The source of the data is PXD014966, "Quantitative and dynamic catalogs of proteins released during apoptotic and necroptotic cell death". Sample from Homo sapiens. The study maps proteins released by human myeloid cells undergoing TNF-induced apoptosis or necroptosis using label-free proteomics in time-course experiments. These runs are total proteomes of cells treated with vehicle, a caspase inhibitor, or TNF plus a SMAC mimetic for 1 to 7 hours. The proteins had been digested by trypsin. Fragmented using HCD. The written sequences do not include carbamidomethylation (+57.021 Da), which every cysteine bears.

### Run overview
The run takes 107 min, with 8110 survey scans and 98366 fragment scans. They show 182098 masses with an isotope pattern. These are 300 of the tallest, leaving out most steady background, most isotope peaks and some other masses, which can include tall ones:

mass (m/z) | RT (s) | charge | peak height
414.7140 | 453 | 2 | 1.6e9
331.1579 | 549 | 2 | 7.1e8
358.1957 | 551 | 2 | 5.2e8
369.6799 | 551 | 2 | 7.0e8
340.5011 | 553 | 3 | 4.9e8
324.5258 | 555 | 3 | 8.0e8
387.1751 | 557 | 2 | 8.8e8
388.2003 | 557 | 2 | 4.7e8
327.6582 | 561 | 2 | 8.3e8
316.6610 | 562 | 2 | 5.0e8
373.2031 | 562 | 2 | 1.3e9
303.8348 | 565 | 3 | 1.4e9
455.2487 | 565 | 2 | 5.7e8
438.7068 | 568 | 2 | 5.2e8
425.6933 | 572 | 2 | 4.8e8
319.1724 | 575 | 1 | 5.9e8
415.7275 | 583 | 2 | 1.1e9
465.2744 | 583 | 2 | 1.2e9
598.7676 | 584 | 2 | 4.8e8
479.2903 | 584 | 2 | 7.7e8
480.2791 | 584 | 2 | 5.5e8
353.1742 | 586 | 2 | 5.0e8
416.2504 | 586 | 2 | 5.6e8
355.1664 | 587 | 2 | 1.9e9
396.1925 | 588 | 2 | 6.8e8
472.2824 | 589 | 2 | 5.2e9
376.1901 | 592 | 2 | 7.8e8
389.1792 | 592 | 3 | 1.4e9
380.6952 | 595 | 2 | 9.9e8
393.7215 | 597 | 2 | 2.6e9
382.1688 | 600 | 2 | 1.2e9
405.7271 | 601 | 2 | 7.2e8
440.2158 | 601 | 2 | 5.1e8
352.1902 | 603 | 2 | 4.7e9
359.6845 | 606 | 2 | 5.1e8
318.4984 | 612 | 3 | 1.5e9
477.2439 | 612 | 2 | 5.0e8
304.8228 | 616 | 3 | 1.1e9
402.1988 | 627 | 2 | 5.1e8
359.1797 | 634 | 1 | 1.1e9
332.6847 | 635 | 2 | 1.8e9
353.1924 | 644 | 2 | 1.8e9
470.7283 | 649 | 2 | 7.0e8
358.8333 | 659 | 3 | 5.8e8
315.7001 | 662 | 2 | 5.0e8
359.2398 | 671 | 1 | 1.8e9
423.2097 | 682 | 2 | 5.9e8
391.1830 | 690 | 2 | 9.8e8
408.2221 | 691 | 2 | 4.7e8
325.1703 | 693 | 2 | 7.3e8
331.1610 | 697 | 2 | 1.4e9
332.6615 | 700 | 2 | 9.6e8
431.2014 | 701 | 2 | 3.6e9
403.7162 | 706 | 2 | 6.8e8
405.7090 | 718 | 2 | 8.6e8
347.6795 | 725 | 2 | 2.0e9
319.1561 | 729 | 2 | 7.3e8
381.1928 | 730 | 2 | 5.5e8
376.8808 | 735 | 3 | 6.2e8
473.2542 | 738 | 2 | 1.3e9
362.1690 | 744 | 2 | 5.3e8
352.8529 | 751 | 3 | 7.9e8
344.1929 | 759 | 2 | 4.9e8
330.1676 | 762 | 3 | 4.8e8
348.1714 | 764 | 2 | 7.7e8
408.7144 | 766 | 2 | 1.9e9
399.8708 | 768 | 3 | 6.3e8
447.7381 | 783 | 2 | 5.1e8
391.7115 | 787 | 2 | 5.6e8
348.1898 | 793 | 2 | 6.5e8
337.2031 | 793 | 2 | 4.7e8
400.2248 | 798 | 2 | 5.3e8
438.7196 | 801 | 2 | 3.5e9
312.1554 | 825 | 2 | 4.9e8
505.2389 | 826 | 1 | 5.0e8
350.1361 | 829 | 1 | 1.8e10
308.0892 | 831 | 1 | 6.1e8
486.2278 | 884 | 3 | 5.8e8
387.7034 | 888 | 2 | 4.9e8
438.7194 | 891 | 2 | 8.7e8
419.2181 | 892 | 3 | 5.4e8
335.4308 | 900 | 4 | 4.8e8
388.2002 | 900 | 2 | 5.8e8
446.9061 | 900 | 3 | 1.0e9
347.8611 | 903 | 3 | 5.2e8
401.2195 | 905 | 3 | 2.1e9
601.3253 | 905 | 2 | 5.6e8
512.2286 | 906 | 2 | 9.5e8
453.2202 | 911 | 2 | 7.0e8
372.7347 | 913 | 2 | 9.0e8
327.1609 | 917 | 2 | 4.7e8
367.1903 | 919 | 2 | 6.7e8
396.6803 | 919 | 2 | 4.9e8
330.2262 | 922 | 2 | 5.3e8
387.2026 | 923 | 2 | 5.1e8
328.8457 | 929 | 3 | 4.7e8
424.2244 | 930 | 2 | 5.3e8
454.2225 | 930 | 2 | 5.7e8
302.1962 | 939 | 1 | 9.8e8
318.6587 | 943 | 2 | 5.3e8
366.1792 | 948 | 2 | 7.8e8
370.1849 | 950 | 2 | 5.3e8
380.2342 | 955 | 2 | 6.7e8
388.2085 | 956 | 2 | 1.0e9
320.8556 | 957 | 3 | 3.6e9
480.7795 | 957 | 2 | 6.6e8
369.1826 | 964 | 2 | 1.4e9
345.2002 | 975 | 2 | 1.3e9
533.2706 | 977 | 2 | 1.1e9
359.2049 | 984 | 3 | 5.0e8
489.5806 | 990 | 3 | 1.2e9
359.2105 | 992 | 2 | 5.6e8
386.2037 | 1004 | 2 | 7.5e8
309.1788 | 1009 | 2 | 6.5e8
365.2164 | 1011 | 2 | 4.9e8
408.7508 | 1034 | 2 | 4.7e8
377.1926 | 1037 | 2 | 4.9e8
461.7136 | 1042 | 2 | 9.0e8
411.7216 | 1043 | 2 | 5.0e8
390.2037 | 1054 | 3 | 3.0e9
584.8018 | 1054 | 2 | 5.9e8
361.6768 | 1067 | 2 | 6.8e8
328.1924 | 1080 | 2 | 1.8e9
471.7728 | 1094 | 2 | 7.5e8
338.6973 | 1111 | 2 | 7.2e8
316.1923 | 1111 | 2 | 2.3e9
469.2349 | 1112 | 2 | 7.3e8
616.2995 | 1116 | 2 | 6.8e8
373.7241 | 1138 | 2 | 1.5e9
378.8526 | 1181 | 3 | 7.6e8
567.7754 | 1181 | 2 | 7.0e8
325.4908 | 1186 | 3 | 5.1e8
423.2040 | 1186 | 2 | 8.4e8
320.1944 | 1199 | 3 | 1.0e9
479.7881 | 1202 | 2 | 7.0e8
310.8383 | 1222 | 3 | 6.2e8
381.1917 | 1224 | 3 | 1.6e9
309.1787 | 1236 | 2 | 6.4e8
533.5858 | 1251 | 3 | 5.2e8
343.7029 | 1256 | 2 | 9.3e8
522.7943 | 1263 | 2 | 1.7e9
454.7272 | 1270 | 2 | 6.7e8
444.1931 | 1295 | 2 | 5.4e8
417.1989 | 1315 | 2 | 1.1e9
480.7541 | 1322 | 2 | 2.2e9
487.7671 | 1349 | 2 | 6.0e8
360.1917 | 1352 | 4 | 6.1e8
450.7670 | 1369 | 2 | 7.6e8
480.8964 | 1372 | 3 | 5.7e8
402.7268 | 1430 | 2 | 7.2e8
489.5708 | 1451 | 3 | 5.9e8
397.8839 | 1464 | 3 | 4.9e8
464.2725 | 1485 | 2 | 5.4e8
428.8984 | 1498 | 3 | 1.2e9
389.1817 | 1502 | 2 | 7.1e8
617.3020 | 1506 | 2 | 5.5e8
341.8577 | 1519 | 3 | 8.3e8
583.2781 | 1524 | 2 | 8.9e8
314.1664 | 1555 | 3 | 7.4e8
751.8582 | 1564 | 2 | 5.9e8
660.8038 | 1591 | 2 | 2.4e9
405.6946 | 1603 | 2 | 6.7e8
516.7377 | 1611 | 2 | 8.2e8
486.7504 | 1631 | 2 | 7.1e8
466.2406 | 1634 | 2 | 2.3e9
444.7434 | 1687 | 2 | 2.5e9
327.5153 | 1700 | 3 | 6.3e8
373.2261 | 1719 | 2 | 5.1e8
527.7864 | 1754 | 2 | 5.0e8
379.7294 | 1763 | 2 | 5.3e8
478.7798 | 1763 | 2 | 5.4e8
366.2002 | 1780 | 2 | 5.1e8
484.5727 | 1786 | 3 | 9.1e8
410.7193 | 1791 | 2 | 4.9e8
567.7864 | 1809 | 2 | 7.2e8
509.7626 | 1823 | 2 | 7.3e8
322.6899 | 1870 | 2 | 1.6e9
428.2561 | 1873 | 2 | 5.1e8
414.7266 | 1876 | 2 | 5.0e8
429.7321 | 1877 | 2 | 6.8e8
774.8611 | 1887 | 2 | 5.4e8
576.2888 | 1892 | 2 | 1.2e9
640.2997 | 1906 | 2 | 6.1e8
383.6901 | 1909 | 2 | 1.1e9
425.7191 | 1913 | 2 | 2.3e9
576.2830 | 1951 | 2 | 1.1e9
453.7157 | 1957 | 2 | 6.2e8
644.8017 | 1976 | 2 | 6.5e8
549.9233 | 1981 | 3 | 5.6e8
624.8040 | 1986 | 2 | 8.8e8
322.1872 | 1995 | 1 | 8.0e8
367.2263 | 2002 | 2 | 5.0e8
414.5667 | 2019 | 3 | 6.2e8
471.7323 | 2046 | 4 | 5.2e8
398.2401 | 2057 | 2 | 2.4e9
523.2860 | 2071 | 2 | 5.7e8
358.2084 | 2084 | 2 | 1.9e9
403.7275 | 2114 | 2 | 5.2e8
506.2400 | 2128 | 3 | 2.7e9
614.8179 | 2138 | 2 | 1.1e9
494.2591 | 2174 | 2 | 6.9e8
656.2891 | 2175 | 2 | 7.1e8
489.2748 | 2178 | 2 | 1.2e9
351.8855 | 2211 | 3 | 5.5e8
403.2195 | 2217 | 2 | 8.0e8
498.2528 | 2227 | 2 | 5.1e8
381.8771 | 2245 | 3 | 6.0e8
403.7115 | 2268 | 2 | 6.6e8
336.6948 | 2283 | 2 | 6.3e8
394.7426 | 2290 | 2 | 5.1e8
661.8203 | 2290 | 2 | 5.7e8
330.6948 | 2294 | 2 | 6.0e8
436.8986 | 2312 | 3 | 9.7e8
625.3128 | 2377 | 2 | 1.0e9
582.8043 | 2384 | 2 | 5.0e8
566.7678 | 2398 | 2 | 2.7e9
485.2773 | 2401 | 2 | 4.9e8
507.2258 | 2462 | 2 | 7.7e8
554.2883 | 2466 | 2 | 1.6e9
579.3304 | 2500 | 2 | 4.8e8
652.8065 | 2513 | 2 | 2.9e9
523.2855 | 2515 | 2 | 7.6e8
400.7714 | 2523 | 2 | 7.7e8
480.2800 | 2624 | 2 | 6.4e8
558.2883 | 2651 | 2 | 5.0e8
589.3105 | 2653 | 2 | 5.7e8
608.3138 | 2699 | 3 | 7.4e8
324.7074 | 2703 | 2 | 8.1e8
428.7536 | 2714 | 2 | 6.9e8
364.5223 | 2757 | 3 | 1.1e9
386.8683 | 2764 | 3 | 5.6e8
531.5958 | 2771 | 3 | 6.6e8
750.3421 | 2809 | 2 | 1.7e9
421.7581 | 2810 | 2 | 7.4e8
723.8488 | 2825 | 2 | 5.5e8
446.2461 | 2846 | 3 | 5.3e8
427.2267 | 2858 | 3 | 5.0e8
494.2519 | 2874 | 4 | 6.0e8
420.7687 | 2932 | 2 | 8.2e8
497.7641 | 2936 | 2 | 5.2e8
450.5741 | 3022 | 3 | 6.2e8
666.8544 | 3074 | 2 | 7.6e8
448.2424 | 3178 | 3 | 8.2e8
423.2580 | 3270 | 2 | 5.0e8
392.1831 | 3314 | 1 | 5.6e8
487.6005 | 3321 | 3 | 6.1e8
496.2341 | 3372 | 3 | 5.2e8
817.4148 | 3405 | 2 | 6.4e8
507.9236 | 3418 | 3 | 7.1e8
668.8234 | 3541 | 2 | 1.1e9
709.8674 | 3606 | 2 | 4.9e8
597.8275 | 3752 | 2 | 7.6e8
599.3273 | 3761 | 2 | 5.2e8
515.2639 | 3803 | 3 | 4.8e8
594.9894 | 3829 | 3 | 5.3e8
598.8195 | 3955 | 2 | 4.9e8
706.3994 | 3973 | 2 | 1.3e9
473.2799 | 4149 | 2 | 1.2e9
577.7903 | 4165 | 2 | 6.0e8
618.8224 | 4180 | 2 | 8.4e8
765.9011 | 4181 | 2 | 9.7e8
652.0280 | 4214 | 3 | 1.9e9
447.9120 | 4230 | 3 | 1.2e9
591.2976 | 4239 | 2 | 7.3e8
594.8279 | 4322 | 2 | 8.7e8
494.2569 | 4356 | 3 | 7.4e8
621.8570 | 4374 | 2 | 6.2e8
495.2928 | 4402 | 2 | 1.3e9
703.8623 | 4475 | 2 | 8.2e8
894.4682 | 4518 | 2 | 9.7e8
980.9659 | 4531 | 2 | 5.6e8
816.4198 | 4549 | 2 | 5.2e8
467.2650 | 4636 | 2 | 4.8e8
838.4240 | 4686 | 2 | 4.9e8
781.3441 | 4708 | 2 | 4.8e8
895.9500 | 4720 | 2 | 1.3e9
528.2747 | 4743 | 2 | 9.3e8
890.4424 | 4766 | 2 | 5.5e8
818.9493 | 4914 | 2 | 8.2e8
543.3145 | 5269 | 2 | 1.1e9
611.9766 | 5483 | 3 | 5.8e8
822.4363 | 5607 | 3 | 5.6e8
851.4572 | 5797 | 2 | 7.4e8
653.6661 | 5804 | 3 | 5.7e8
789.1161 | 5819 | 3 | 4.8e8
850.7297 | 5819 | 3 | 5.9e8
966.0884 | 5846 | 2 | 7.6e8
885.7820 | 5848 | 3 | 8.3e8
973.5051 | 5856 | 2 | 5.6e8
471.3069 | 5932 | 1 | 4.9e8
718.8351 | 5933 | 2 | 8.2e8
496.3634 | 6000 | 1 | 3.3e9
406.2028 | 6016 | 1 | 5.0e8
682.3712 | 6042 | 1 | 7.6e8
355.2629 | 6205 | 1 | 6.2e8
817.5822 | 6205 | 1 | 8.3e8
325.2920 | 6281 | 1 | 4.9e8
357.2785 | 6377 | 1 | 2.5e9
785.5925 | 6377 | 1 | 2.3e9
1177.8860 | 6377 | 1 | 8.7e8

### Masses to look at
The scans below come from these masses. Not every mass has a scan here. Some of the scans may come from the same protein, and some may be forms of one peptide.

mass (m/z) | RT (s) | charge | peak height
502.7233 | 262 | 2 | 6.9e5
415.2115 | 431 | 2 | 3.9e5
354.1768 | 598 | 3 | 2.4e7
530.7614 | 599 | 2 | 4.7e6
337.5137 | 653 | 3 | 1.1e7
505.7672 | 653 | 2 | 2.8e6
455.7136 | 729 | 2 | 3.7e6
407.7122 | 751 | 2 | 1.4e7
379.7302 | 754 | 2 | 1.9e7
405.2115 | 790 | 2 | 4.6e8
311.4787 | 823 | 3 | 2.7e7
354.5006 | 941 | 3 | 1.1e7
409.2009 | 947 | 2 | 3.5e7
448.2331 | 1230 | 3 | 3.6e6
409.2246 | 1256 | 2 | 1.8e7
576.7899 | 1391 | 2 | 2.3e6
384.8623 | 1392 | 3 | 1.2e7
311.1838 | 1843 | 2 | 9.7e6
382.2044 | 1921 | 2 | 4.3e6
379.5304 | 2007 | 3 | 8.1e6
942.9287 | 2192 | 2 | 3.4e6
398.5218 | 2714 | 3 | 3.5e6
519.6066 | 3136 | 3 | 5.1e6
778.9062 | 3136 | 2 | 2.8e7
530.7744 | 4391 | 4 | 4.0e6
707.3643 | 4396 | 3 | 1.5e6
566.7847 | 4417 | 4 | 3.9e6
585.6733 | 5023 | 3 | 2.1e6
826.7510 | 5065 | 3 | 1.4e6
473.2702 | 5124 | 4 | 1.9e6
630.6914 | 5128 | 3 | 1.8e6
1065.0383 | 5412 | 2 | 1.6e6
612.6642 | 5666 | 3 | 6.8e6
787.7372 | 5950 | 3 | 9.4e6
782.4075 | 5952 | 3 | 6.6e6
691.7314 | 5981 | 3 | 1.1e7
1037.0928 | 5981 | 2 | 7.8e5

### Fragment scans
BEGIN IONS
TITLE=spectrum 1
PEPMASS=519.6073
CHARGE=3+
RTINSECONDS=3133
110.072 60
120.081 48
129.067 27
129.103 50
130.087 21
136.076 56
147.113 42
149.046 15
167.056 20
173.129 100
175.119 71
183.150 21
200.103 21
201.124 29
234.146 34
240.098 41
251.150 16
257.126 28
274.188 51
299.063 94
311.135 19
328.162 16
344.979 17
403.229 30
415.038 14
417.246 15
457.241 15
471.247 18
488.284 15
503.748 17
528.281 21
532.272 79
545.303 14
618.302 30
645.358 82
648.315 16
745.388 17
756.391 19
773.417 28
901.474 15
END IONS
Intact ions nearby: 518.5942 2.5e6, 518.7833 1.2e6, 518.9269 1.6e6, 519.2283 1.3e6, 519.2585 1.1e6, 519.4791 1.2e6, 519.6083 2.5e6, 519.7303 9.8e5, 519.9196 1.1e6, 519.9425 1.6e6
Peak identities: 175.12 y1, 274.19 y2, 403.23 y3, 532.27 y4, 645.36 y5, 773.42 y6, 901.47 y7, 201.12 b2, 457.24 b4, 528.28 b5, 756.39 y6-NH3, 173.13 a2, 200.10 QA internal, 257.13 QQ internal, 328.16 QQA internal, 471.25 LEEV internal
Best match: SLQQAQQQLEEVR
Confidence in the match: confident

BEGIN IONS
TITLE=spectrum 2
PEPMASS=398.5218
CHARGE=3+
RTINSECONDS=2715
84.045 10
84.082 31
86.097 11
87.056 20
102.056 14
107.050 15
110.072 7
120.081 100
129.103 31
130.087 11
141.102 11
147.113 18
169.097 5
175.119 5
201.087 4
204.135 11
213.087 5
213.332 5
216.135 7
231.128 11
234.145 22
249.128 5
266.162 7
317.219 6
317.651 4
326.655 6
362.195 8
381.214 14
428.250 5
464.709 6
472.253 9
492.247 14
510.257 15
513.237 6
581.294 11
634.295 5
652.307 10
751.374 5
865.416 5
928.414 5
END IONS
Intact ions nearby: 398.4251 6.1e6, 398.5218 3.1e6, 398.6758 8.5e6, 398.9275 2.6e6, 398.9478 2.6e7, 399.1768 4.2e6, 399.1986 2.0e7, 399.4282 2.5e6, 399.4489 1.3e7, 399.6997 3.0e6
Peak identities: 175.12 y1, 928.41 y7, 464.71 y7^2+, 513.24 y8^2+, 169.10 b2, 141.10 a2, 110.07 imm H
Best match: PAPPDWSHMR
Confidence in the match: tentative

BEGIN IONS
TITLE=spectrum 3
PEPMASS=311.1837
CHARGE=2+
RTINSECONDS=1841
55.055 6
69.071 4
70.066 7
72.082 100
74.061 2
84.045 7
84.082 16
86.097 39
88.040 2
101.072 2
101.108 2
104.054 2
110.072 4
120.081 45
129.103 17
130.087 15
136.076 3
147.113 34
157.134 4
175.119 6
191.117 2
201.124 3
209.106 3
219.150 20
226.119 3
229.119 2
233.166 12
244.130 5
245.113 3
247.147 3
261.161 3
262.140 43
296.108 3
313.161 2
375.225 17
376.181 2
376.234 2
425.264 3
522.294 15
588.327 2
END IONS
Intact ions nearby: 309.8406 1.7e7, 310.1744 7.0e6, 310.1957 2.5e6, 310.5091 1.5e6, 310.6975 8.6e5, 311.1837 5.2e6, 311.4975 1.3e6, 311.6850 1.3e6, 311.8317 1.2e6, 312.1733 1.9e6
Peak identities: no ion series assigned
Best match: unknown

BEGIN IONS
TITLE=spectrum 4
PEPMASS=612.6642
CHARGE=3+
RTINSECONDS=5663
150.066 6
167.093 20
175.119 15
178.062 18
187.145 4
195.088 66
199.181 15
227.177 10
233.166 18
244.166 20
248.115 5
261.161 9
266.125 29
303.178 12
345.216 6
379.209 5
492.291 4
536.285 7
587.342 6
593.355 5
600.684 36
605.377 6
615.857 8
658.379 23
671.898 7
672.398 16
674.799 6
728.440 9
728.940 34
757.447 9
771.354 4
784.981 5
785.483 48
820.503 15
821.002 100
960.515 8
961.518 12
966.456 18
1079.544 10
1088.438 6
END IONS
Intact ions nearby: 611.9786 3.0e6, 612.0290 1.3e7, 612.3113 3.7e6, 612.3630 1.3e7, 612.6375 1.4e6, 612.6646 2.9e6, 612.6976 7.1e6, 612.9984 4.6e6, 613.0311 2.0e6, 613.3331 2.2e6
Peak identities: 244.17 y2, 345.22 y3, 587.34 y5, 658.38 y6, 757.45 y7, 536.29 b5, 966.46 b9, 1079.54 b10
Best match: GLEHVTVDDLVAEITPK
Confidence in the match: fairly confident
Further peaks fit a co-eluting peptide: GHALLILRPEELGFLR (3+), giving 175.12 y1, 195.09 b2, 266.13 b3, 379.21 b4, 492.29 b5, 605.38 b6, 960.52 y8

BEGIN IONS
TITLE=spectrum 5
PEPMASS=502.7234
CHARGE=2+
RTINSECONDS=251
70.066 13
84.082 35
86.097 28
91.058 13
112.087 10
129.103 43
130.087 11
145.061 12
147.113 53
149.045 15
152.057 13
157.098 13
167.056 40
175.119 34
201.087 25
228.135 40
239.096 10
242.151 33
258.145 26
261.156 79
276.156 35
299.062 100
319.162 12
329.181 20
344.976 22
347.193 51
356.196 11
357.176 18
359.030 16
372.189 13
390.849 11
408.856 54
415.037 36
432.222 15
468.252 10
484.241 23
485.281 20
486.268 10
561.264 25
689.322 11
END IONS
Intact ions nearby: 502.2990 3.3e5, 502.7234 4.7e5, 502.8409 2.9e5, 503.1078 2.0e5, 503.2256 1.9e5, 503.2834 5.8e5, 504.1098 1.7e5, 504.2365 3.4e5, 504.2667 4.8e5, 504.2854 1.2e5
Peak identities: 175.12 y1, 432.22 y3, 561.26 y4, 689.32 y5, 145.06 b2, 112.09 imm R-NH3
Best match: GSGNQEQER
Confidence in the match: fairly confident

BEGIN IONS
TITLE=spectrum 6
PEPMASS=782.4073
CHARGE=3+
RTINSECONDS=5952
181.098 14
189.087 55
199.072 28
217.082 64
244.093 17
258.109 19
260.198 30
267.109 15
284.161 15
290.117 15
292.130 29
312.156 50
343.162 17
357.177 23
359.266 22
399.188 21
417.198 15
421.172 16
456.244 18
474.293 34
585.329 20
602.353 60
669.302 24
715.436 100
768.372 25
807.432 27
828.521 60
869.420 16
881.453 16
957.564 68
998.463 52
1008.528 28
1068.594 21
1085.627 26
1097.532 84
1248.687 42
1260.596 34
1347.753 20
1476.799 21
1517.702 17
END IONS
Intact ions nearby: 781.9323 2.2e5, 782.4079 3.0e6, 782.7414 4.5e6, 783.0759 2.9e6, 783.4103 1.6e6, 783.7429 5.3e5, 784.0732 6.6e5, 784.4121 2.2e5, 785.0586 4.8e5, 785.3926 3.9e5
Peak identities: 260.20 y2, 359.27 y3, 474.29 y4, 602.35 y5, 715.44 y6, 828.52 y7, 957.56 y8, 1085.63 y9, 1248.69 y10, 1347.75 y11, 1476.80 y12, 807.43 y13^2+, 1008.53 y17^2+, 217.08 b2, 417.20 b4, 869.42 b8, 998.46 b9, 1097.53 b10, 1260.60 b11, 1517.70 b13, 585.33 y5-NH3, 1068.59 y9-NH3, 199.07 b2-H2O, 312.16 b3-H2O, 399.19 b4-H2O, 189.09 a2, 244.09 QD internal, 258.11 QE internal, 267.11 HE internal, 290.12 SMA internal, 292.13 YQ internal, 343.16 QDV internal, 357.18 IQD internal, 421.17 YQE internal, 456.24 IQDV internal
Best match: DTLSMAIHEVYQELIQDVLK
Confidence in the match: confident

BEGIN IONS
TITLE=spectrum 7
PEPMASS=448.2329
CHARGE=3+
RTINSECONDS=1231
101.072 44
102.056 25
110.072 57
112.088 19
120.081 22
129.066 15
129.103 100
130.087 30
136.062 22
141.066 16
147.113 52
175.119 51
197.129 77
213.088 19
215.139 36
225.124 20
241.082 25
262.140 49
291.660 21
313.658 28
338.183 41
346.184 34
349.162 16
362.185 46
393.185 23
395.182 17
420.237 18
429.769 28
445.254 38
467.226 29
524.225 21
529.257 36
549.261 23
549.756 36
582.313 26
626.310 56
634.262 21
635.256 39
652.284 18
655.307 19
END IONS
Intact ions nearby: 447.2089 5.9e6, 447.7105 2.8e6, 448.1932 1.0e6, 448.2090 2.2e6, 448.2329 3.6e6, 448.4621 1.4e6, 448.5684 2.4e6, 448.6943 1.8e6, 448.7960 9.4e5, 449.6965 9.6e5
Peak identities: 175.12 y1, 346.18 y3, 445.25 y4, 582.31 y5, 291.66 y5^2+, 549.26 y9-H2O^2+, 549.76 y9-NH3^2+, 101.07 imm Q, 102.06 imm E, 110.07 imm H, 112.09 imm R-NH3, 120.08 imm F
Best match: KVQEFEHVNGR
Confidence in the match: fairly confident

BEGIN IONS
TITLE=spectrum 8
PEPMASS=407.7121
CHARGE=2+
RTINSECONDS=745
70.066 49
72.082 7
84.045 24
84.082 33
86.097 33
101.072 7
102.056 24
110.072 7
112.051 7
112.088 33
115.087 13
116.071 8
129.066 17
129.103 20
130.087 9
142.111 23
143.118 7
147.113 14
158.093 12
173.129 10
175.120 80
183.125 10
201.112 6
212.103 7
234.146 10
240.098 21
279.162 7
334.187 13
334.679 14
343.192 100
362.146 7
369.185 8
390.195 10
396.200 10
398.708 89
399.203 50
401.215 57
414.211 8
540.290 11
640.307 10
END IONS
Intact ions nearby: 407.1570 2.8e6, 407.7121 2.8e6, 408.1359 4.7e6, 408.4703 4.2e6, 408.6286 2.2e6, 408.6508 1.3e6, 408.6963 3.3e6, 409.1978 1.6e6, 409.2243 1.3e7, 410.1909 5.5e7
Peak identities: 175.12 y1, 401.22 y3, 129.07 b2, 414.21 b4, 640.31 b6, 158.09 y1-NH3, 334.68 y5-H2O^2+, 396.20 b4-H2O, 101.07 a2, 398.71 precursor-H2O^2+, 399.20 precursor-NH3^2+, 70.07 imm P, 84.05 imm E-H2O, 102.06 imm E, 112.09 imm R-NH3
Best match: AGREPER
Confidence in the match: doubtful

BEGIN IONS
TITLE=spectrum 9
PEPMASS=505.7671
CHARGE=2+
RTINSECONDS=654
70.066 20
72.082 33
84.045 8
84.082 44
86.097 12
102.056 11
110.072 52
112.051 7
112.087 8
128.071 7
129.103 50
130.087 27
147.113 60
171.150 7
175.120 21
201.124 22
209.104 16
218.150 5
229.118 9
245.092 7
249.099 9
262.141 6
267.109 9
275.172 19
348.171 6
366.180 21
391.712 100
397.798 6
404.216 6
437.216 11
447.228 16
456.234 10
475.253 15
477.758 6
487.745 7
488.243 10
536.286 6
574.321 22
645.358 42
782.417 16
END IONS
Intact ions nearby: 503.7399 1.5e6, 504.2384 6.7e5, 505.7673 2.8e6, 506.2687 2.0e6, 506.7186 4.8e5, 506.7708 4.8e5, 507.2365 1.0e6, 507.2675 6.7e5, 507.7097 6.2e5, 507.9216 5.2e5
Peak identities: 147.11 y1, 218.15 y2, 275.17 y3, 404.22 y4, 475.25 y5, 574.32 y6, 645.36 y7, 782.42 y8, 391.71 y8^2+, 456.23 y9^2+, 229.12 b2, 366.18 b3, 437.22 b4, 536.29 b5, 129.10 y1-H2O, 130.09 y1-NH3, 447.23 y9-H2O^2+, 348.17 b3-H2O, 201.12 a2, 209.10 HA internal, 249.10 EH-H2O internal, 267.11 EH internal, 72.08 imm V, 84.05 imm E-H2O, 84.08 imm K-NH3, 102.06 imm E, 110.07 imm H
Best match: VEHAVAEGAK
Confidence in the match: confident

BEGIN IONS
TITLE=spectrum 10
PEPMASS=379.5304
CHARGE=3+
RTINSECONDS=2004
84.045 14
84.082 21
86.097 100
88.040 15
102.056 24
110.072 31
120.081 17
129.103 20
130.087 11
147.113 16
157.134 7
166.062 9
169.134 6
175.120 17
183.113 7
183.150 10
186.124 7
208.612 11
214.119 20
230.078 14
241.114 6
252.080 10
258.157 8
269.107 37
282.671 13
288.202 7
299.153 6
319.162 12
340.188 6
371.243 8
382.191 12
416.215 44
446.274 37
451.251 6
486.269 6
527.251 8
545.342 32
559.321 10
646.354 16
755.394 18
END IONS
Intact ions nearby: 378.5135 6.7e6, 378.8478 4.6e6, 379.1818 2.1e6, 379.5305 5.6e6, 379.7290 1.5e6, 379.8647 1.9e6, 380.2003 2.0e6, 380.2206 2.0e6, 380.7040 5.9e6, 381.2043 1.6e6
Peak identities: 147.11 y1, 319.16 y3, 416.22 y4, 208.61 y4^2+, 755.39 y7, 382.19 b3, 129.10 y1-H2O, 130.09 y1-NH3, 527.25 y5-H2O, 340.19 PIE internal, 84.05 imm E-H2O, 84.08 imm K-NH3, 86.10 imm L/I, 88.04 imm D, 102.06 imm E, 110.07 imm H
Best match: LMHPIEPGDK
Confidence in the match: fairly confident

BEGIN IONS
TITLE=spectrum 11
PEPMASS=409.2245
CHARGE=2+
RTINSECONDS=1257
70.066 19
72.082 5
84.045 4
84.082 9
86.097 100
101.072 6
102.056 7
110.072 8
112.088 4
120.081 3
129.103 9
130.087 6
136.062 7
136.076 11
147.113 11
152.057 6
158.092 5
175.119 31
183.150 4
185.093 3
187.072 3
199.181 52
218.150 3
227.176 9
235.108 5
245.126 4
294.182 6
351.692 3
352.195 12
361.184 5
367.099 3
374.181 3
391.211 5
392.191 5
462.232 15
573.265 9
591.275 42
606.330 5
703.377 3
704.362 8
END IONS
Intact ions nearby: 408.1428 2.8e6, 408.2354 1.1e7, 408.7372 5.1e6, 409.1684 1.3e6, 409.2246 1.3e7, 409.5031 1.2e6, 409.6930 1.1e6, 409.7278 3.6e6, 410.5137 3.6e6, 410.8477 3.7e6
Peak identities: 175.12 y1, 361.18 y3, 462.23 y4, 591.28 y5, 704.36 y6, 227.18 b2, 158.09 y1-NH3, 573.27 y5-H2O, 199.18 a2, 187.07 GE internal, 84.05 imm E-H2O, 86.10 imm L/I, 102.06 imm E, 112.09 imm R-NH3
Best match: LIETGER
Confidence in the match: fairly confident

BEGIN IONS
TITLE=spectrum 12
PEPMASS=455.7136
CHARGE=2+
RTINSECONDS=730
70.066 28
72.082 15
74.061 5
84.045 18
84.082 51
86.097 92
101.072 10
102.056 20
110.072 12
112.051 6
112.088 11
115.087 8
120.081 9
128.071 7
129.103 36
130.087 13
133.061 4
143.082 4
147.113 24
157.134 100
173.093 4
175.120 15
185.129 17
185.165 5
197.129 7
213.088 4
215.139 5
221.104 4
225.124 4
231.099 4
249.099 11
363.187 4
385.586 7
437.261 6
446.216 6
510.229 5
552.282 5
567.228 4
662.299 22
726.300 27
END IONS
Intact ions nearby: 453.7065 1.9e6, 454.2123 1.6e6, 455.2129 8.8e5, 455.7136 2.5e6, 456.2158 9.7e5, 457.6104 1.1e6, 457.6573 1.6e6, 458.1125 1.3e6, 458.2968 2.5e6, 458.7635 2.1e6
Peak identities: 147.11 y1, 363.19 y3, 510.23 y4, 726.30 y6, 185.13 b2, 129.10 y1-H2O, 130.09 y1-NH3, 662.30 y6-CH4SO, 157.13 a2, 74.06 imm T, 84.05 imm E-H2O, 84.08 imm K-NH3, 86.10 imm L/I, 102.06 imm E
Best match: AISEM[Oxidation]TDK
Confidence in the match: confident

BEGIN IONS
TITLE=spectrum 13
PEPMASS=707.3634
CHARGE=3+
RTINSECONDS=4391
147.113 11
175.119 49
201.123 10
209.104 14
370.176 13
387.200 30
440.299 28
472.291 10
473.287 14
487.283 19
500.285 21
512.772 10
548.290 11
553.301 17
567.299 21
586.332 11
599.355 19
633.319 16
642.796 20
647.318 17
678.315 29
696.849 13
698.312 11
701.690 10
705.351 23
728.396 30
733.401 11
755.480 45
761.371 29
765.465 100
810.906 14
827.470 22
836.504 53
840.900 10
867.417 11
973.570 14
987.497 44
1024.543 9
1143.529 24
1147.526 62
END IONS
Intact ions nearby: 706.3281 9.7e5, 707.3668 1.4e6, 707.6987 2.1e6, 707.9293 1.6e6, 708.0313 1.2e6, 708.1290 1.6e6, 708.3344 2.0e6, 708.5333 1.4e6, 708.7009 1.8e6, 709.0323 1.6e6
Peak identities: 175.12 y1, 387.20 y3, 500.29 y4, 599.36 y5, 728.40 y6, 827.47 y7, 987.50 y8, 1147.53 y9, 642.80 y10^2+, 678.32 y11^2+, 840.90 y14^2+, 440.30 b4, 765.47 b7, 836.50 b8, 973.57 b9, 487.28 b9^2+, 567.30 b10^2+, 647.32 b11^2+, 696.85 b12^2+, 761.37 b13^2+, 810.91 b14^2+, 370.18 y3-NH3, 701.69 precursor-NH3^3+, 209.10 AH internal
Best match: RGIIPLDAHCCVEVLPDR
Confidence in the match: confident

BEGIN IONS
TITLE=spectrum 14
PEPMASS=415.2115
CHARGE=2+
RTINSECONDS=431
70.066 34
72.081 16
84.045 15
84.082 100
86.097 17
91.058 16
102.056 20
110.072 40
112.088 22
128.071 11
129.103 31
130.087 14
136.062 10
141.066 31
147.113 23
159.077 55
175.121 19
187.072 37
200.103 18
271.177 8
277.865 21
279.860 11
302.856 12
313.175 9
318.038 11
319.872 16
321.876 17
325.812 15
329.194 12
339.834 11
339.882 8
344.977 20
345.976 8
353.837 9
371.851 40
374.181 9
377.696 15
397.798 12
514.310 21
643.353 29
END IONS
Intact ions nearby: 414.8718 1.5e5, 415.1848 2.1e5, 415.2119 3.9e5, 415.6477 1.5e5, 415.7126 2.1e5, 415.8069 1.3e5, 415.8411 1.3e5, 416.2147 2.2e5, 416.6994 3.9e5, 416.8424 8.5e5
Peak identities: 147.11 y1, 514.31 y5, 643.35 y6, 187.07 b2, 129.10 y1-H2O, 130.09 y1-NH3, 313.18 y6-H2O^2+, 377.70 y7-H2O^2+, 159.08 a2, 70.07 imm P, 84.05 imm E-H2O, 84.08 imm K-NH3, 102.06 imm E, 112.09 imm R-NH3
Best match: GEEGRPGK
Confidence in the match: fairly confident

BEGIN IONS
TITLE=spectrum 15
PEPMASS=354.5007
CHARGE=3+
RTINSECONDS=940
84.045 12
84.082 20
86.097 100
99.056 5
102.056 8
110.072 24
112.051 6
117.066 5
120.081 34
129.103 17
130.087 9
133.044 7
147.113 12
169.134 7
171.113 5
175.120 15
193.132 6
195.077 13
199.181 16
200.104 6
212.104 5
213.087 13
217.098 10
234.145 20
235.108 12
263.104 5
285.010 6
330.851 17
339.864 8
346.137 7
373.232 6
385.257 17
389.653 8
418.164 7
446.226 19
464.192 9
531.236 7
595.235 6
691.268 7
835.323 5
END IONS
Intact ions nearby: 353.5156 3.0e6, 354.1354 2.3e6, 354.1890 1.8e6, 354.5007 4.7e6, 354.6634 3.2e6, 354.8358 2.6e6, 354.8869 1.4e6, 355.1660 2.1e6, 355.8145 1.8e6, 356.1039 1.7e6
Peak identities: 147.11 y1, 531.24 y4, 691.27 y5, 346.14 y5^2+, 389.65 y6^2+, 835.32 y7, 418.16 y7^2+, 129.10 y1-H2O, 130.09 y1-NH3, 199.18 a2, 84.08 imm K-NH3, 86.10 imm L/I, 110.07 imm H, 133.04 imm C(cam)
Best match: LLGSCCSHK
Confidence in the match: confident

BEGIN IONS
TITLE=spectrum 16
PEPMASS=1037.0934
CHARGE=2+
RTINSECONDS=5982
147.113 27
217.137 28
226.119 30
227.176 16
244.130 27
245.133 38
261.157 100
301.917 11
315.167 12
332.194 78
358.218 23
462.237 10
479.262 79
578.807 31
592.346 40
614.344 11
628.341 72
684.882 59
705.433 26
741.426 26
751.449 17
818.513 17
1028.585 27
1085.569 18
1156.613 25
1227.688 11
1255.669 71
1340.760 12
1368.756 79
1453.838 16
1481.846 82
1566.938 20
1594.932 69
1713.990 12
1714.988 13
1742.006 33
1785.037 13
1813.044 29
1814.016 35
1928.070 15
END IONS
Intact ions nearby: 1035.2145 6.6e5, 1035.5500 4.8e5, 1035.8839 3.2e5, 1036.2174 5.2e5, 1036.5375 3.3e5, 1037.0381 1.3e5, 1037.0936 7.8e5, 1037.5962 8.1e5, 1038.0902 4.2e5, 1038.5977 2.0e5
Peak identities: 147.11 y1, 261.16 y2, 332.19 y3, 479.26 y4, 592.35 y5, 705.43 y6, 818.51 y7, 751.45 y13^2+, 245.13 b2, 358.22 b3, 1085.57 b9, 1156.61 b10, 578.81 b10^2+, 1255.67 b11, 628.34 b11^2+, 1368.76 b12, 684.88 b12^2+, 1481.85 b13, 741.43 b13^2+, 1594.93 b14, 1742.01 b15, 1813.04 b16, 244.13 y2-NH3, 315.17 y3-NH3, 462.24 y4-NH3, 217.14 a2, 1227.69 a11, 1340.76 a12, 1566.94 a14, 1785.04 a16, 1028.59 precursor-NH3^2+, 227.18 LL internal
Best match: MLLVDELRDAVLLLFANK
Confidence in the match: confident

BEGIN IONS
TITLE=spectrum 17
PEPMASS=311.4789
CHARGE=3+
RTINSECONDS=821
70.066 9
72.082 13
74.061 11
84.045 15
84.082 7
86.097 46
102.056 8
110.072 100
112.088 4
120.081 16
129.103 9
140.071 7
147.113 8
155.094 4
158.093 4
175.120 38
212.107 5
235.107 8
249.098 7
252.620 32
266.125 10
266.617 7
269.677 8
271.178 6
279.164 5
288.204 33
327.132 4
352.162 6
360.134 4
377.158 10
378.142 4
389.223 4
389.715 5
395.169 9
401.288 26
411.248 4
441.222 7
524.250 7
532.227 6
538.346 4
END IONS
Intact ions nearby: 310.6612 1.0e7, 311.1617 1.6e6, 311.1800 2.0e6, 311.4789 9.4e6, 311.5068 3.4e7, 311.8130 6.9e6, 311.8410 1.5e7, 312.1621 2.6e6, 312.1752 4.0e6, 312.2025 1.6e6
Peak identities: 175.12 y1, 441.22 y3, 352.16 y5^2+, 158.09 y1-NH3, 212.11 b2-H2O, 327.13 b3-H2O, 74.06 imm T, 84.05 imm E-H2O, 102.06 imm E, 110.07 imm H, 112.09 imm R-NH3, 120.08 imm F
Best match: QTDFEHR
Confidence in the match: leaning

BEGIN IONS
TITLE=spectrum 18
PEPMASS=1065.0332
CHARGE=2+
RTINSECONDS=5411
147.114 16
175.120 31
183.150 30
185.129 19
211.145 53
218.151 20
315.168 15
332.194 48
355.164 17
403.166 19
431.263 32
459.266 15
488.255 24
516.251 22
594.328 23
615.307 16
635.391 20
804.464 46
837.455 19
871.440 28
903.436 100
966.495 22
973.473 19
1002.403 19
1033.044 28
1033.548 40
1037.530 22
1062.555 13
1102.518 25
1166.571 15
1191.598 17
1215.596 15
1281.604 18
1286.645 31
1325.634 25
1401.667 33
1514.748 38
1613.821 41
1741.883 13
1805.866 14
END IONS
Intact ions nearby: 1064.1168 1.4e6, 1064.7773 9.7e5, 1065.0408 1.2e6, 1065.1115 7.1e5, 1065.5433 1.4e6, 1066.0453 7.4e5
Peak identities: 175.12 y1, 459.27 y4, 973.47 y8, 1102.52 y9, 1215.60 y10, 1286.65 y11, 1401.67 y12, 1514.75 y13, 1613.82 y14, 403.17 b4, 516.25 b5, 488.26 a5
Best match: TPM[Oxidation]GIVLDALEQQEEGINR
Confidence in the match: confident

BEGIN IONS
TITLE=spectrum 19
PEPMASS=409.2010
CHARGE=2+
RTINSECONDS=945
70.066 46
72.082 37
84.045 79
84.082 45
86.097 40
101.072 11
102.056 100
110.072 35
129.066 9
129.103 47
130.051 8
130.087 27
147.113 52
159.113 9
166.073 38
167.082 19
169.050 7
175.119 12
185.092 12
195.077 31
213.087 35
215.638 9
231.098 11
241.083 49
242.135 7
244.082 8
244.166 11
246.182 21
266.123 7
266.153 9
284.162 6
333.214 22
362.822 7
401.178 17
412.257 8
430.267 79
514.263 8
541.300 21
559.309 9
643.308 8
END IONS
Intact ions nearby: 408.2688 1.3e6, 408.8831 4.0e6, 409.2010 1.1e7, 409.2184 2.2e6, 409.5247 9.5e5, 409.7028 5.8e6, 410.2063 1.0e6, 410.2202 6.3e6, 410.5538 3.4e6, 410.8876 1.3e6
Peak identities: 147.11 y1, 246.18 y2, 333.21 y3, 430.27 y4, 215.64 y4^2+, 559.31 y5, 129.10 y1-H2O, 130.09 y1-NH3, 412.26 y4-H2O, 541.30 y5-H2O, 241.08 b2-H2O, 102.06 a1, 231.10 a2, 167.08 PS-H2O internal, 185.09 PS internal, 266.15 PSV-H2O internal, 284.16 PSV internal, 70.07 imm P, 72.08 imm V, 84.05 imm E-H2O, 84.08 imm K-NH3
Best match: EEEPSVK
Confidence in the match: confident

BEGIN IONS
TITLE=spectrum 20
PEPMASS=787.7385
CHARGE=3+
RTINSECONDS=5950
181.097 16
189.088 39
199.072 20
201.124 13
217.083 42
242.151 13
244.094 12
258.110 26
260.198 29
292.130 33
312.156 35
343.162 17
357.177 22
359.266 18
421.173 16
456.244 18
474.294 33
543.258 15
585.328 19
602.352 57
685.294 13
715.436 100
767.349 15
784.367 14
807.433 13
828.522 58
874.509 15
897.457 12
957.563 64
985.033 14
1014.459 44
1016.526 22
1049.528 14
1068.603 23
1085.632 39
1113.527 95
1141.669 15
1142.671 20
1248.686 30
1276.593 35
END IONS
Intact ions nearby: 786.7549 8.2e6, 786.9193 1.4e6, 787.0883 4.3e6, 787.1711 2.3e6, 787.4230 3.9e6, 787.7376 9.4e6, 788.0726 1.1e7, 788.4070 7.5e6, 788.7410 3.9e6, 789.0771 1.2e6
Relative to scan 6, this peptide measures about 15.99 Da heavier. The peaks in common include scan 6's y4, y5, y6, y7, y8, y9, y10 and y13^2+. Shifted by that mass, divided by the ion's charge: scan 6's b9 to 1014.46, b10 to 1113.53, b11 to 1276.59, y17^2+ to 1016.53.
Peak identities: 260.20 y2, 359.27 y3, 474.29 y4, 602.35 y5, 715.44 y6, 828.52 y7, 957.56 y8, 1085.63 y9, 1248.69 y10, 807.43 y13^2+, 1016.53 y17^2+, 217.08 b2, 1014.46 b9, 1113.53 b10, 1276.59 b11, 767.35 b13^2+, 585.33 y5-NH3, 1068.60 y9-NH3, 199.07 b2-H2O, 312.16 b3-H2O, 1049.53 b10-CH4SO, 189.09 a2, 201.12 LS internal, 242.15 IQ internal, 244.09 QD internal, 258.11 QE internal, 292.13 YQ internal, 343.16 QDV internal, 357.18 IQD internal, 421.17 YQE internal, 456.24 IQDV internal
Best match: DTLSM[Oxidation]AIHEVYQELIQDVLK
Confidence in the match: confident

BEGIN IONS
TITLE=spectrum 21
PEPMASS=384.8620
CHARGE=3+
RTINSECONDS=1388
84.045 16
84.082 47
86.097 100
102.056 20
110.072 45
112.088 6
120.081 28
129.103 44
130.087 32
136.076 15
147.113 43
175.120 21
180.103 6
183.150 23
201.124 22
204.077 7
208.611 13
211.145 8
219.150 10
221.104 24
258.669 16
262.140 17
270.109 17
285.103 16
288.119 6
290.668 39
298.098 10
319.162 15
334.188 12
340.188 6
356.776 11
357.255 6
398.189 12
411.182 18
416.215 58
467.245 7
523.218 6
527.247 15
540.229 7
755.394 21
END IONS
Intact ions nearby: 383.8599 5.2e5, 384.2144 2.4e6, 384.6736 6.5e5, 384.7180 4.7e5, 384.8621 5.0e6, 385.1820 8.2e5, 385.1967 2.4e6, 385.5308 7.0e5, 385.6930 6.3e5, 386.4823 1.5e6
Against scan 10, this peptide measures about 15.99 Da heavier. Shared peaks include that scan's y1, y3, y4, y4^2+ and y7. Moved by the same mass: scan 10's b3 to 398.19.
Peak identities: 147.11 y1, 262.14 y2, 319.16 y3, 416.22 y4, 208.61 y4^2+, 755.39 y7, 398.19 b3, 129.10 y1-H2O, 130.09 y1-NH3, 527.25 y5-H2O, 334.19 b3-CH4SO, 183.15 PI-CO internal, 211.15 PI internal, 270.11 PGD internal, 285.10 M[Oxidation]H internal, 340.19 PIE internal, 84.05 imm E-H2O, 84.08 imm K-NH3, 86.10 imm L/I, 102.06 imm E, 110.07 imm H
Best match: LM[Oxidation]HPIEPGDK
Confidence in the match: confident

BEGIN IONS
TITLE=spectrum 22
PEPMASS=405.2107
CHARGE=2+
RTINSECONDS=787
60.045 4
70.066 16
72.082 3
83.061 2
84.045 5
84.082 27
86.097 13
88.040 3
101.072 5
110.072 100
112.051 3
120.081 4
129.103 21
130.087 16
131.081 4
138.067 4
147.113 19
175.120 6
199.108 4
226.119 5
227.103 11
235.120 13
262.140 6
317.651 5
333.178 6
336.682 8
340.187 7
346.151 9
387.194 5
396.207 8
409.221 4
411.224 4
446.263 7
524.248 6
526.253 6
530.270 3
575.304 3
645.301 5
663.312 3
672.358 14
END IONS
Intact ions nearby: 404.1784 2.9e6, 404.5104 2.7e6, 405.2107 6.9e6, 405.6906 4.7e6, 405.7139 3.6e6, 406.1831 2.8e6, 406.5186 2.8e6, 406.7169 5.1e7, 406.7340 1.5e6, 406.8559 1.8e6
Peak identities: 147.11 y1, 262.14 y2, 333.18 y3, 446.26 y4, 575.30 y5, 672.36 y6, 336.68 y6^2+, 235.12 b2, 663.31 b6, 129.10 y1-H2O, 130.09 y1-NH3, 346.15 b3-H2O, 530.27 b5-H2O, 645.30 b6-H2O, 396.21 precursor-H2O^2+, 199.11 PE-CO internal, 227.10 PE internal, 340.19 PEL internal, 411.22 PELA internal, 526.25 PELAD internal, 70.07 imm P, 84.05 imm E-H2O, 84.08 imm K-NH3, 86.10 imm L/I, 88.04 imm D, 110.07 imm H
Best match: HPELADK
Confidence in the match: confident

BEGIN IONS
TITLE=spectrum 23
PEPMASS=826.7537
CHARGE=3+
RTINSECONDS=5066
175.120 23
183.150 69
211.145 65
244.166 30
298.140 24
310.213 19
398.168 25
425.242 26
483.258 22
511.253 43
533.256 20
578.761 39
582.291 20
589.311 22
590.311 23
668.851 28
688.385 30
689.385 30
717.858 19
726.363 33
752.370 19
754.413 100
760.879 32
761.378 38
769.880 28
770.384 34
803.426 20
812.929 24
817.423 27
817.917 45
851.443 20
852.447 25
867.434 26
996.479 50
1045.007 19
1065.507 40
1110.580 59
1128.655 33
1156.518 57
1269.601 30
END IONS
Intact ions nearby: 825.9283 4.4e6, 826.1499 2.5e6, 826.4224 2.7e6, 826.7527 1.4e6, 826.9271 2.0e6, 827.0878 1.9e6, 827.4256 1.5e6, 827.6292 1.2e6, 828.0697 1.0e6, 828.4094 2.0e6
Peak identities: 244.17 y2, 754.41 y7, 1110.58 y11, 867.43 b8, 996.48 b9, 1156.52 b10, 578.76 b10^2+, 1269.60 b11, 398.17 PADN internal, 511.25 PADNI internal
Best match: LALVHDM[Oxidation]AECIVGDIAPADNIPK
Confidence in the match: fairly confident

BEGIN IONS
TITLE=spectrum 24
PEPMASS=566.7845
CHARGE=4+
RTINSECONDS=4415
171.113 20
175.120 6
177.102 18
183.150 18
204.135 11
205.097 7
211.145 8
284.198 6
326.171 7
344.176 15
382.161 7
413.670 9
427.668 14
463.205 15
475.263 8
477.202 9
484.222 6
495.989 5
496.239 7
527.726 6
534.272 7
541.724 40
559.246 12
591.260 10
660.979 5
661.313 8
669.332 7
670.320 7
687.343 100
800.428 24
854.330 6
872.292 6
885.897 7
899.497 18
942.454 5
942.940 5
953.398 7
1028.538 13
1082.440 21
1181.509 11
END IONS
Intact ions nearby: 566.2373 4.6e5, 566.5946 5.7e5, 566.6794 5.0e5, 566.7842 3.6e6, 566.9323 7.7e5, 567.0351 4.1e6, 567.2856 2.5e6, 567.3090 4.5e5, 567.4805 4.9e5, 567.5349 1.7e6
Peak identities: 204.14 y2, 475.26 y4, 687.34 y6, 344.18 y6^2+, 800.43 y7, 899.50 y8, 1028.54 y9, 885.90 y15^2+, 660.98 y17^3+, 495.99 y17^4+, 171.11 b2, 284.20 b3, 669.33 y6-H2O, 670.32 y6-NH3, 183.15 IP-CO internal, 211.15 IP internal, 326.17 PLD internal, 534.27 PLDAH internal, 496.24 y17^4+ 13C, 661.31 y17^3+ 13C
Best match: GIIPLDAHCCVEVLPDRDGK
Confidence in the match: confident

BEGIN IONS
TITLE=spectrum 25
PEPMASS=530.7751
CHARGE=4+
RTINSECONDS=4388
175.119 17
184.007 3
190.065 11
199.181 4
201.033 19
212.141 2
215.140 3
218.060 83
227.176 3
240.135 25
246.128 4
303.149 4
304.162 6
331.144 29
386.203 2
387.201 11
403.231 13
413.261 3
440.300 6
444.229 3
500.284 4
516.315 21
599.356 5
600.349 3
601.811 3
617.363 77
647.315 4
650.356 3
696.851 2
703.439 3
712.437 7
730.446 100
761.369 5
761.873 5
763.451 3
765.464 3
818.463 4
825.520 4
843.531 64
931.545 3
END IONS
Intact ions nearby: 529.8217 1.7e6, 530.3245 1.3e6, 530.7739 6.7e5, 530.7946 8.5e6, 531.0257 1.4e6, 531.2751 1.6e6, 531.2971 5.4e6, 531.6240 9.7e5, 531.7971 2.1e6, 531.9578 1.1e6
The same neutral mass as scan 13, in a different charge state and at about the same time. Shared peaks include scan 13's b7, b11^2+, b12^2+, b13^2+, y1, y3, y4 and y5.
Peak identities: 175.12 y1, 387.20 y3, 500.28 y4, 599.36 y5, 440.30 b4, 765.46 b7, 647.32 b11^2+, 696.85 b12^2+, 761.37 b13^2+, 212.14 b4-NH3^2+, 761.87 b13^2+ 13C
Best match: RGIIPLDAHCCVEVLPDR
Confidence in the match: fairly confident
Further peaks fit a co-eluting peptide: GCILTLVER (2+), giving 218.06 b2, 304.16 y2, 331.14 b3, 403.23 y3, 444.23 b4, 516.32 y4, 617.36 y5, 730.45 y6, 843.53 y7

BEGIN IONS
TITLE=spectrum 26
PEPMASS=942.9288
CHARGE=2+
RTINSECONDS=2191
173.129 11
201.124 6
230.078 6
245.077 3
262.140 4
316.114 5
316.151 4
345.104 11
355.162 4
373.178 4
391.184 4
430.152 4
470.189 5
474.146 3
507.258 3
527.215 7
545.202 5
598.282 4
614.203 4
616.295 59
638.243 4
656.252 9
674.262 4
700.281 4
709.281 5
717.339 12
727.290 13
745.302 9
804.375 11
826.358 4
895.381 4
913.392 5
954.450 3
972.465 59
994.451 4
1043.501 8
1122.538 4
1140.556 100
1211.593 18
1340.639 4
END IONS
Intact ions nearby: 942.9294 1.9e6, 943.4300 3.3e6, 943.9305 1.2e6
Peak identities: 262.14 y2, 391.18 y3, 616.30 y5, 717.34 y6, 804.38 y7, 972.47 y9, 1043.50 y10, 1140.56 y11, 1211.59 y12, 1340.64 y13, 201.12 b2, 316.15 b3, 674.26 b7, 745.30 b8, 913.39 b10, 598.28 y5-H2O, 954.45 y9-H2O, 1122.54 y11-H2O, 355.16 b4-H2O, 527.22 b6-H2O, 656.25 b7-H2O, 727.29 b8-H2O, 895.38 b10-H2O, 173.13 a2, 230.08 N[Deamidated]GG internal, 245.08 DE internal, 316.11 DEA internal, 345.10 N[Deamidated]GGD internal, 470.19 PQED internal
Best match: SLN[Deamidated]GGDEAPAPASTPQEDK
Confidence in the match: confident

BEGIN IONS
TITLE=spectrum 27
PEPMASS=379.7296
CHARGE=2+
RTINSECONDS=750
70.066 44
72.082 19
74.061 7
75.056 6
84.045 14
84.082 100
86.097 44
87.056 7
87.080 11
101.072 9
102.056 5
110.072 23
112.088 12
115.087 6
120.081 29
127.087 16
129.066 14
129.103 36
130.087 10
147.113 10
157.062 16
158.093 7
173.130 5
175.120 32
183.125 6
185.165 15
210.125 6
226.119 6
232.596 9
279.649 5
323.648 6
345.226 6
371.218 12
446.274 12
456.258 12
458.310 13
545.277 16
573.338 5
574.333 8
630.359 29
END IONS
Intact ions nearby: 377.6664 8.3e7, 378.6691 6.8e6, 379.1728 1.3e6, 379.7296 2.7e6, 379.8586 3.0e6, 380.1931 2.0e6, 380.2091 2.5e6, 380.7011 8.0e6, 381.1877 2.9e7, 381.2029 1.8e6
Peak identities: 175.12 y1, 345.23 y3, 458.31 y4, 573.34 y5, 630.36 y6, 158.09 y1-NH3, 371.22 precursor-NH3^2+, 72.08 imm V, 84.08 imm K-NH3, 86.10 imm L/I, 112.09 imm R-NH3
Best match: KGDIVAR
Confidence in the match: confident

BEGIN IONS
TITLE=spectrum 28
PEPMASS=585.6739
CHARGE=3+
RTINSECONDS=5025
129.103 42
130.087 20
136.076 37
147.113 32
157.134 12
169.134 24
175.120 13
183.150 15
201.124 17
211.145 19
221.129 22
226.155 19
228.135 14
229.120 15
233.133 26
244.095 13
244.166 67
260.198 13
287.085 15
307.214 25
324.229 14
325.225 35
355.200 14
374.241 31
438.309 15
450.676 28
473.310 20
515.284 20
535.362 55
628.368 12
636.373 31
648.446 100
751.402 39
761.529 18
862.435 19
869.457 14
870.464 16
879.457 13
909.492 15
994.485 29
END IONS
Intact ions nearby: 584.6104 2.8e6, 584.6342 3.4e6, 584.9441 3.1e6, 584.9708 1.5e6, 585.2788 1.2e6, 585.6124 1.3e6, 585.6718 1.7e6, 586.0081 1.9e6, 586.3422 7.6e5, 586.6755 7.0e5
Peak identities: 147.11 y1, 260.20 y2, 374.24 y3, 473.31 y4, 636.37 y5, 751.40 y6, 879.46 y7, 994.49 y8, 226.16 b2, 325.23 b3, 535.36 b5, 648.45 b6, 761.53 b7, 129.10 y1-H2O, 130.09 y1-NH3, 862.44 y7-NH3, 307.21 b3-H2O, 183.15 PL-CO internal, 201.12 LD-CO internal, 211.15 PL internal, 228.14 NL internal, 229.12 LD internal, 244.10 DQ internal, 324.23 PLL internal, 136.08 imm Y
Best match: KPVPLLLDQDYVNLK
Confidence in the match: confident

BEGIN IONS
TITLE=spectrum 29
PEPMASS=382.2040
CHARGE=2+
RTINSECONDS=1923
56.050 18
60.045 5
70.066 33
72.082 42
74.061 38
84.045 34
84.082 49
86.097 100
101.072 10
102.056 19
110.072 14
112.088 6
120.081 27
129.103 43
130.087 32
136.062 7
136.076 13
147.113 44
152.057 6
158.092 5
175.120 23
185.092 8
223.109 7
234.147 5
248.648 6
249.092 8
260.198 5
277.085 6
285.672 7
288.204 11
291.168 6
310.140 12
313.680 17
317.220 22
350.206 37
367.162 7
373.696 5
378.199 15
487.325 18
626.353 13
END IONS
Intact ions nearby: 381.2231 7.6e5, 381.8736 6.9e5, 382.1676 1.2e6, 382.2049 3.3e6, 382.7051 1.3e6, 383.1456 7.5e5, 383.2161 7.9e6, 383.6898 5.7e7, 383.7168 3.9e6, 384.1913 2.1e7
Peak identities: 147.11 y1, 260.20 y2, 317.22 y3, 487.33 y5, 277.09 b2, 129.10 y1-H2O, 130.09 y1-NH3, 249.09 a2, 350.21 precursor-CH4SO^2+, 373.70 precursor-NH3^2+, 84.05 imm E-H2O, 84.08 imm K-NH3, 86.10 imm L/I, 102.06 imm E
Best match: M[Oxidation]EGIGLK
Confidence in the match: confident

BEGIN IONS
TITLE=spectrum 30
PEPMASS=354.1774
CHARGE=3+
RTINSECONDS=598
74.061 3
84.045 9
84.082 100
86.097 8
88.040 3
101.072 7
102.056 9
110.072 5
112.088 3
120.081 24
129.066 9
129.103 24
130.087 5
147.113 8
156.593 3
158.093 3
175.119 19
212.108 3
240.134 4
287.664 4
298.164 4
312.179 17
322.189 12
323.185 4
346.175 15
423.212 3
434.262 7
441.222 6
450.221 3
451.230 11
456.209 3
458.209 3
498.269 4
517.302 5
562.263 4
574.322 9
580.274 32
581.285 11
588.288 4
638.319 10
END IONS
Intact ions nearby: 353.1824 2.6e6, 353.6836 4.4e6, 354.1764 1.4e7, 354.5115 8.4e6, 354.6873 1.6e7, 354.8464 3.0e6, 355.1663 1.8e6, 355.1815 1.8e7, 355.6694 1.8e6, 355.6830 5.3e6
Peak identities: 175.12 y1, 312.18 y2, 156.59 y2^2+, 441.22 y3, 588.29 y4, 158.09 y1-NH3, 423.21 y3-H2O, 212.11 y3-H2O^2+, 240.13 b2-NH3, 456.21 b4-NH3, 74.06 imm T, 84.05 imm E-H2O, 84.08 imm K-NH3, 88.04 imm D, 101.07 imm Q, 102.06 imm E, 110.07 imm H, 112.09 imm R-NH3, 120.08 imm F
Best match: KQTDFEHR
Confidence in the match: confident

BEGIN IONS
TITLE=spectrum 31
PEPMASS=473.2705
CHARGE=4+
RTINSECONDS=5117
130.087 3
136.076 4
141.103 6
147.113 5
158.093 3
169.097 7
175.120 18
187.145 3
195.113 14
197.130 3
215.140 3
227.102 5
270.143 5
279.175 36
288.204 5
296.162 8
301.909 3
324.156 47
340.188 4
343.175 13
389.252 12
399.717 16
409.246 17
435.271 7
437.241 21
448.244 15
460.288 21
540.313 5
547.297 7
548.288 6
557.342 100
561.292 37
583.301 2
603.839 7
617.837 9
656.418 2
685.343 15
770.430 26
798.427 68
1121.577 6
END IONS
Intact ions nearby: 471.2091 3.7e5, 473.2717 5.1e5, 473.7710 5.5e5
Peak identities: 175.12 y1, 288.20 y2, 389.25 y3, 460.29 y4, 557.34 y5, 279.18 y5^2+, 540.31 y14^3+, 548.29 b4, 685.34 b5, 343.18 b5^2+, 798.43 b6, 399.72 b6^2+, 448.24 b7^2+, 1121.58 b9, 561.29 b9^2+, 617.84 b10^2+, 158.09 y1-NH3, 770.43 a6, 141.10 PA-CO internal, 169.10 PA internal, 187.15 TL-CO internal, 195.11 PP internal, 197.13 VP internal, 215.14 TL internal, 227.10 PE internal, 270.14 PAT internal, 324.16 PPE internal, 340.19 PEI internal, 437.24 LPPE internal, 136.08 imm Y
Best match: RDYLHLPPEIVPATLR
Confidence in the match: confident

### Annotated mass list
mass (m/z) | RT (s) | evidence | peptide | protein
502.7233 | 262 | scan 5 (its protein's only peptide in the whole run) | GSGNQEQER | AIG1 (rests on one peptide)
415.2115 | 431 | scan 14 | GEEGRPGK | CHD4
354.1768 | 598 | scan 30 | KQTDFEHR | PFKP
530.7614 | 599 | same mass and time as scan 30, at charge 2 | KQTDFEHR | PFKP
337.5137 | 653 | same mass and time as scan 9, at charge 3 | VEHAVAEGAK | PKN1
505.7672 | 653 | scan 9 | VEHAVAEGAK | PKN1
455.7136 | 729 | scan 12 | AISEM[Oxidation]TDK | ARF4
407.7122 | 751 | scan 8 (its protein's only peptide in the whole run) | AGREPER (only a guess) | LAPTM4B, if the peptide is right (rests on one peptide)
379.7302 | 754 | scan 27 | KGDIVAR | PKN1 (or a close relative)
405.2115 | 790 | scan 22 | HPELADK | RPS10 (or a close relative)
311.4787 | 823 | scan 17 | QTDFEHR (uncertain) | PFKP (or a close relative), if the peptide is right
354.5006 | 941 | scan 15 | LLGSCCSHK | HIRIP3
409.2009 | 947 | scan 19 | EEEPSVK | CHMP4A
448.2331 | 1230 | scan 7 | KVQEFEHVNGR | CHD4
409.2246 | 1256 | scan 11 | LIETGER | ENY2
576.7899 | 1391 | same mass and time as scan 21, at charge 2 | LM[Oxidation]HPIEPGDK | DEF6
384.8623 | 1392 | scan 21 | LM[Oxidation]HPIEPGDK | DEF6
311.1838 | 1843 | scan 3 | unlabelled | -
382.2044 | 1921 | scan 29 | M[Oxidation]EGIGLK | ARL6IP5
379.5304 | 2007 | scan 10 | LMHPIEPGDK | DEF6
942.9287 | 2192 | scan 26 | SLN[Deamidated]GGDEAPAPASTPQEDK | DEF6
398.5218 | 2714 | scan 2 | PAPPDWSHMR (only a guess) | HIRIP3, if the peptide is right
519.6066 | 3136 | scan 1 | SLQQAQQQLEEVR | DEF6
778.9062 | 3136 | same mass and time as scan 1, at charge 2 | SLQQAQQQLEEVR | DEF6
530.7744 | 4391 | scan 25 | RGIIPLDAHCCVEVLPDR | DEF6
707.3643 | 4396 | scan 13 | RGIIPLDAHCCVEVLPDR | DEF6
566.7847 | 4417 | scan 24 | GIIPLDAHCCVEVLPDRDGK | DEF6
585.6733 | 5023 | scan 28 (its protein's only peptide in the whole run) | KPVPLLLDQDYVNLK | CCNL2 (rests on one peptide)
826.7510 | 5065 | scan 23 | LALVHDM[Oxidation]AECIVGDIAPADNIPK | HDDC2
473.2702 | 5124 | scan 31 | RDYLHLPPEIVPATLR | RPS10
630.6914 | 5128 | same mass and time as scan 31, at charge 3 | RDYLHLPPEIVPATLR | RPS10
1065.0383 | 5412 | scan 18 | TPM[Oxidation]GIVLDALEQQEEGINR | ARL6IP5
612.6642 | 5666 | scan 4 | GLEHVTVDDLVAEITPK | ENY2
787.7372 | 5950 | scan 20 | DTLSM[Oxidation]AIHEVYQELIQDVLK | DEF6
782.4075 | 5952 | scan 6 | DTLSMAIHEVYQELIQDVLK | DEF6
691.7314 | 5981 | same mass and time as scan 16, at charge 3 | MLLVDELRDAVLLLFANK | ARF4
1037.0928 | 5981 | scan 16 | MLLVDELRDAVLLLFANK | ARF4

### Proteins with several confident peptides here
- Scans 1, 6, 10, 13, 20, 21, 24, 25 and 26: 6 peptides of Differentially expressed in FDCP 6 homolog (DEF6, Q9H4E7). These scans cover residues 200-219, 257-277, 504-516, 550-559 and 606-624 of its 631 residues.
- Scans 4 and 11: 2 peptides of Transcription and mRNA export factor ENY2 (ENY2, Q9NPA8). These scans cover residues 20-26 and 58-74 of its 101 residues.
- Scans 7 and 14: 2 peptides of Chromodomain-helicase-DNA-binding protein 4 (CHD4, Q14839). These scans cover residues 680-687 and 1505-1515 of its 1912 residues.
- Scans 9 and 27: 2 peptides of Serine/threonine-protein kinase N1 (PKN1, Q16512). These scans cover residues 224-233 and 648-654 of its 942 residues. 1 of the peptides could also come from a close relative.
- Scans 12 and 16: 2 peptides of ADP-ribosylation factor 4 (ARF4, P18085). These scans cover residues 110-127 and 135-142 of its 180 residues.
- Scans 18 and 29: 2 peptides of PRA1 family protein 3 (ARL6IP5, O75915). These scans cover residues 152-158 and 160-178 of its 188 residues.
- Scans 22 and 31: 2 peptides of Small ribosomal subunit protein eS10 (RPS10, P46783). These scans cover residues 32-38 and 80-95 of its 165 residues. 1 of the peptides could also come from a close relative.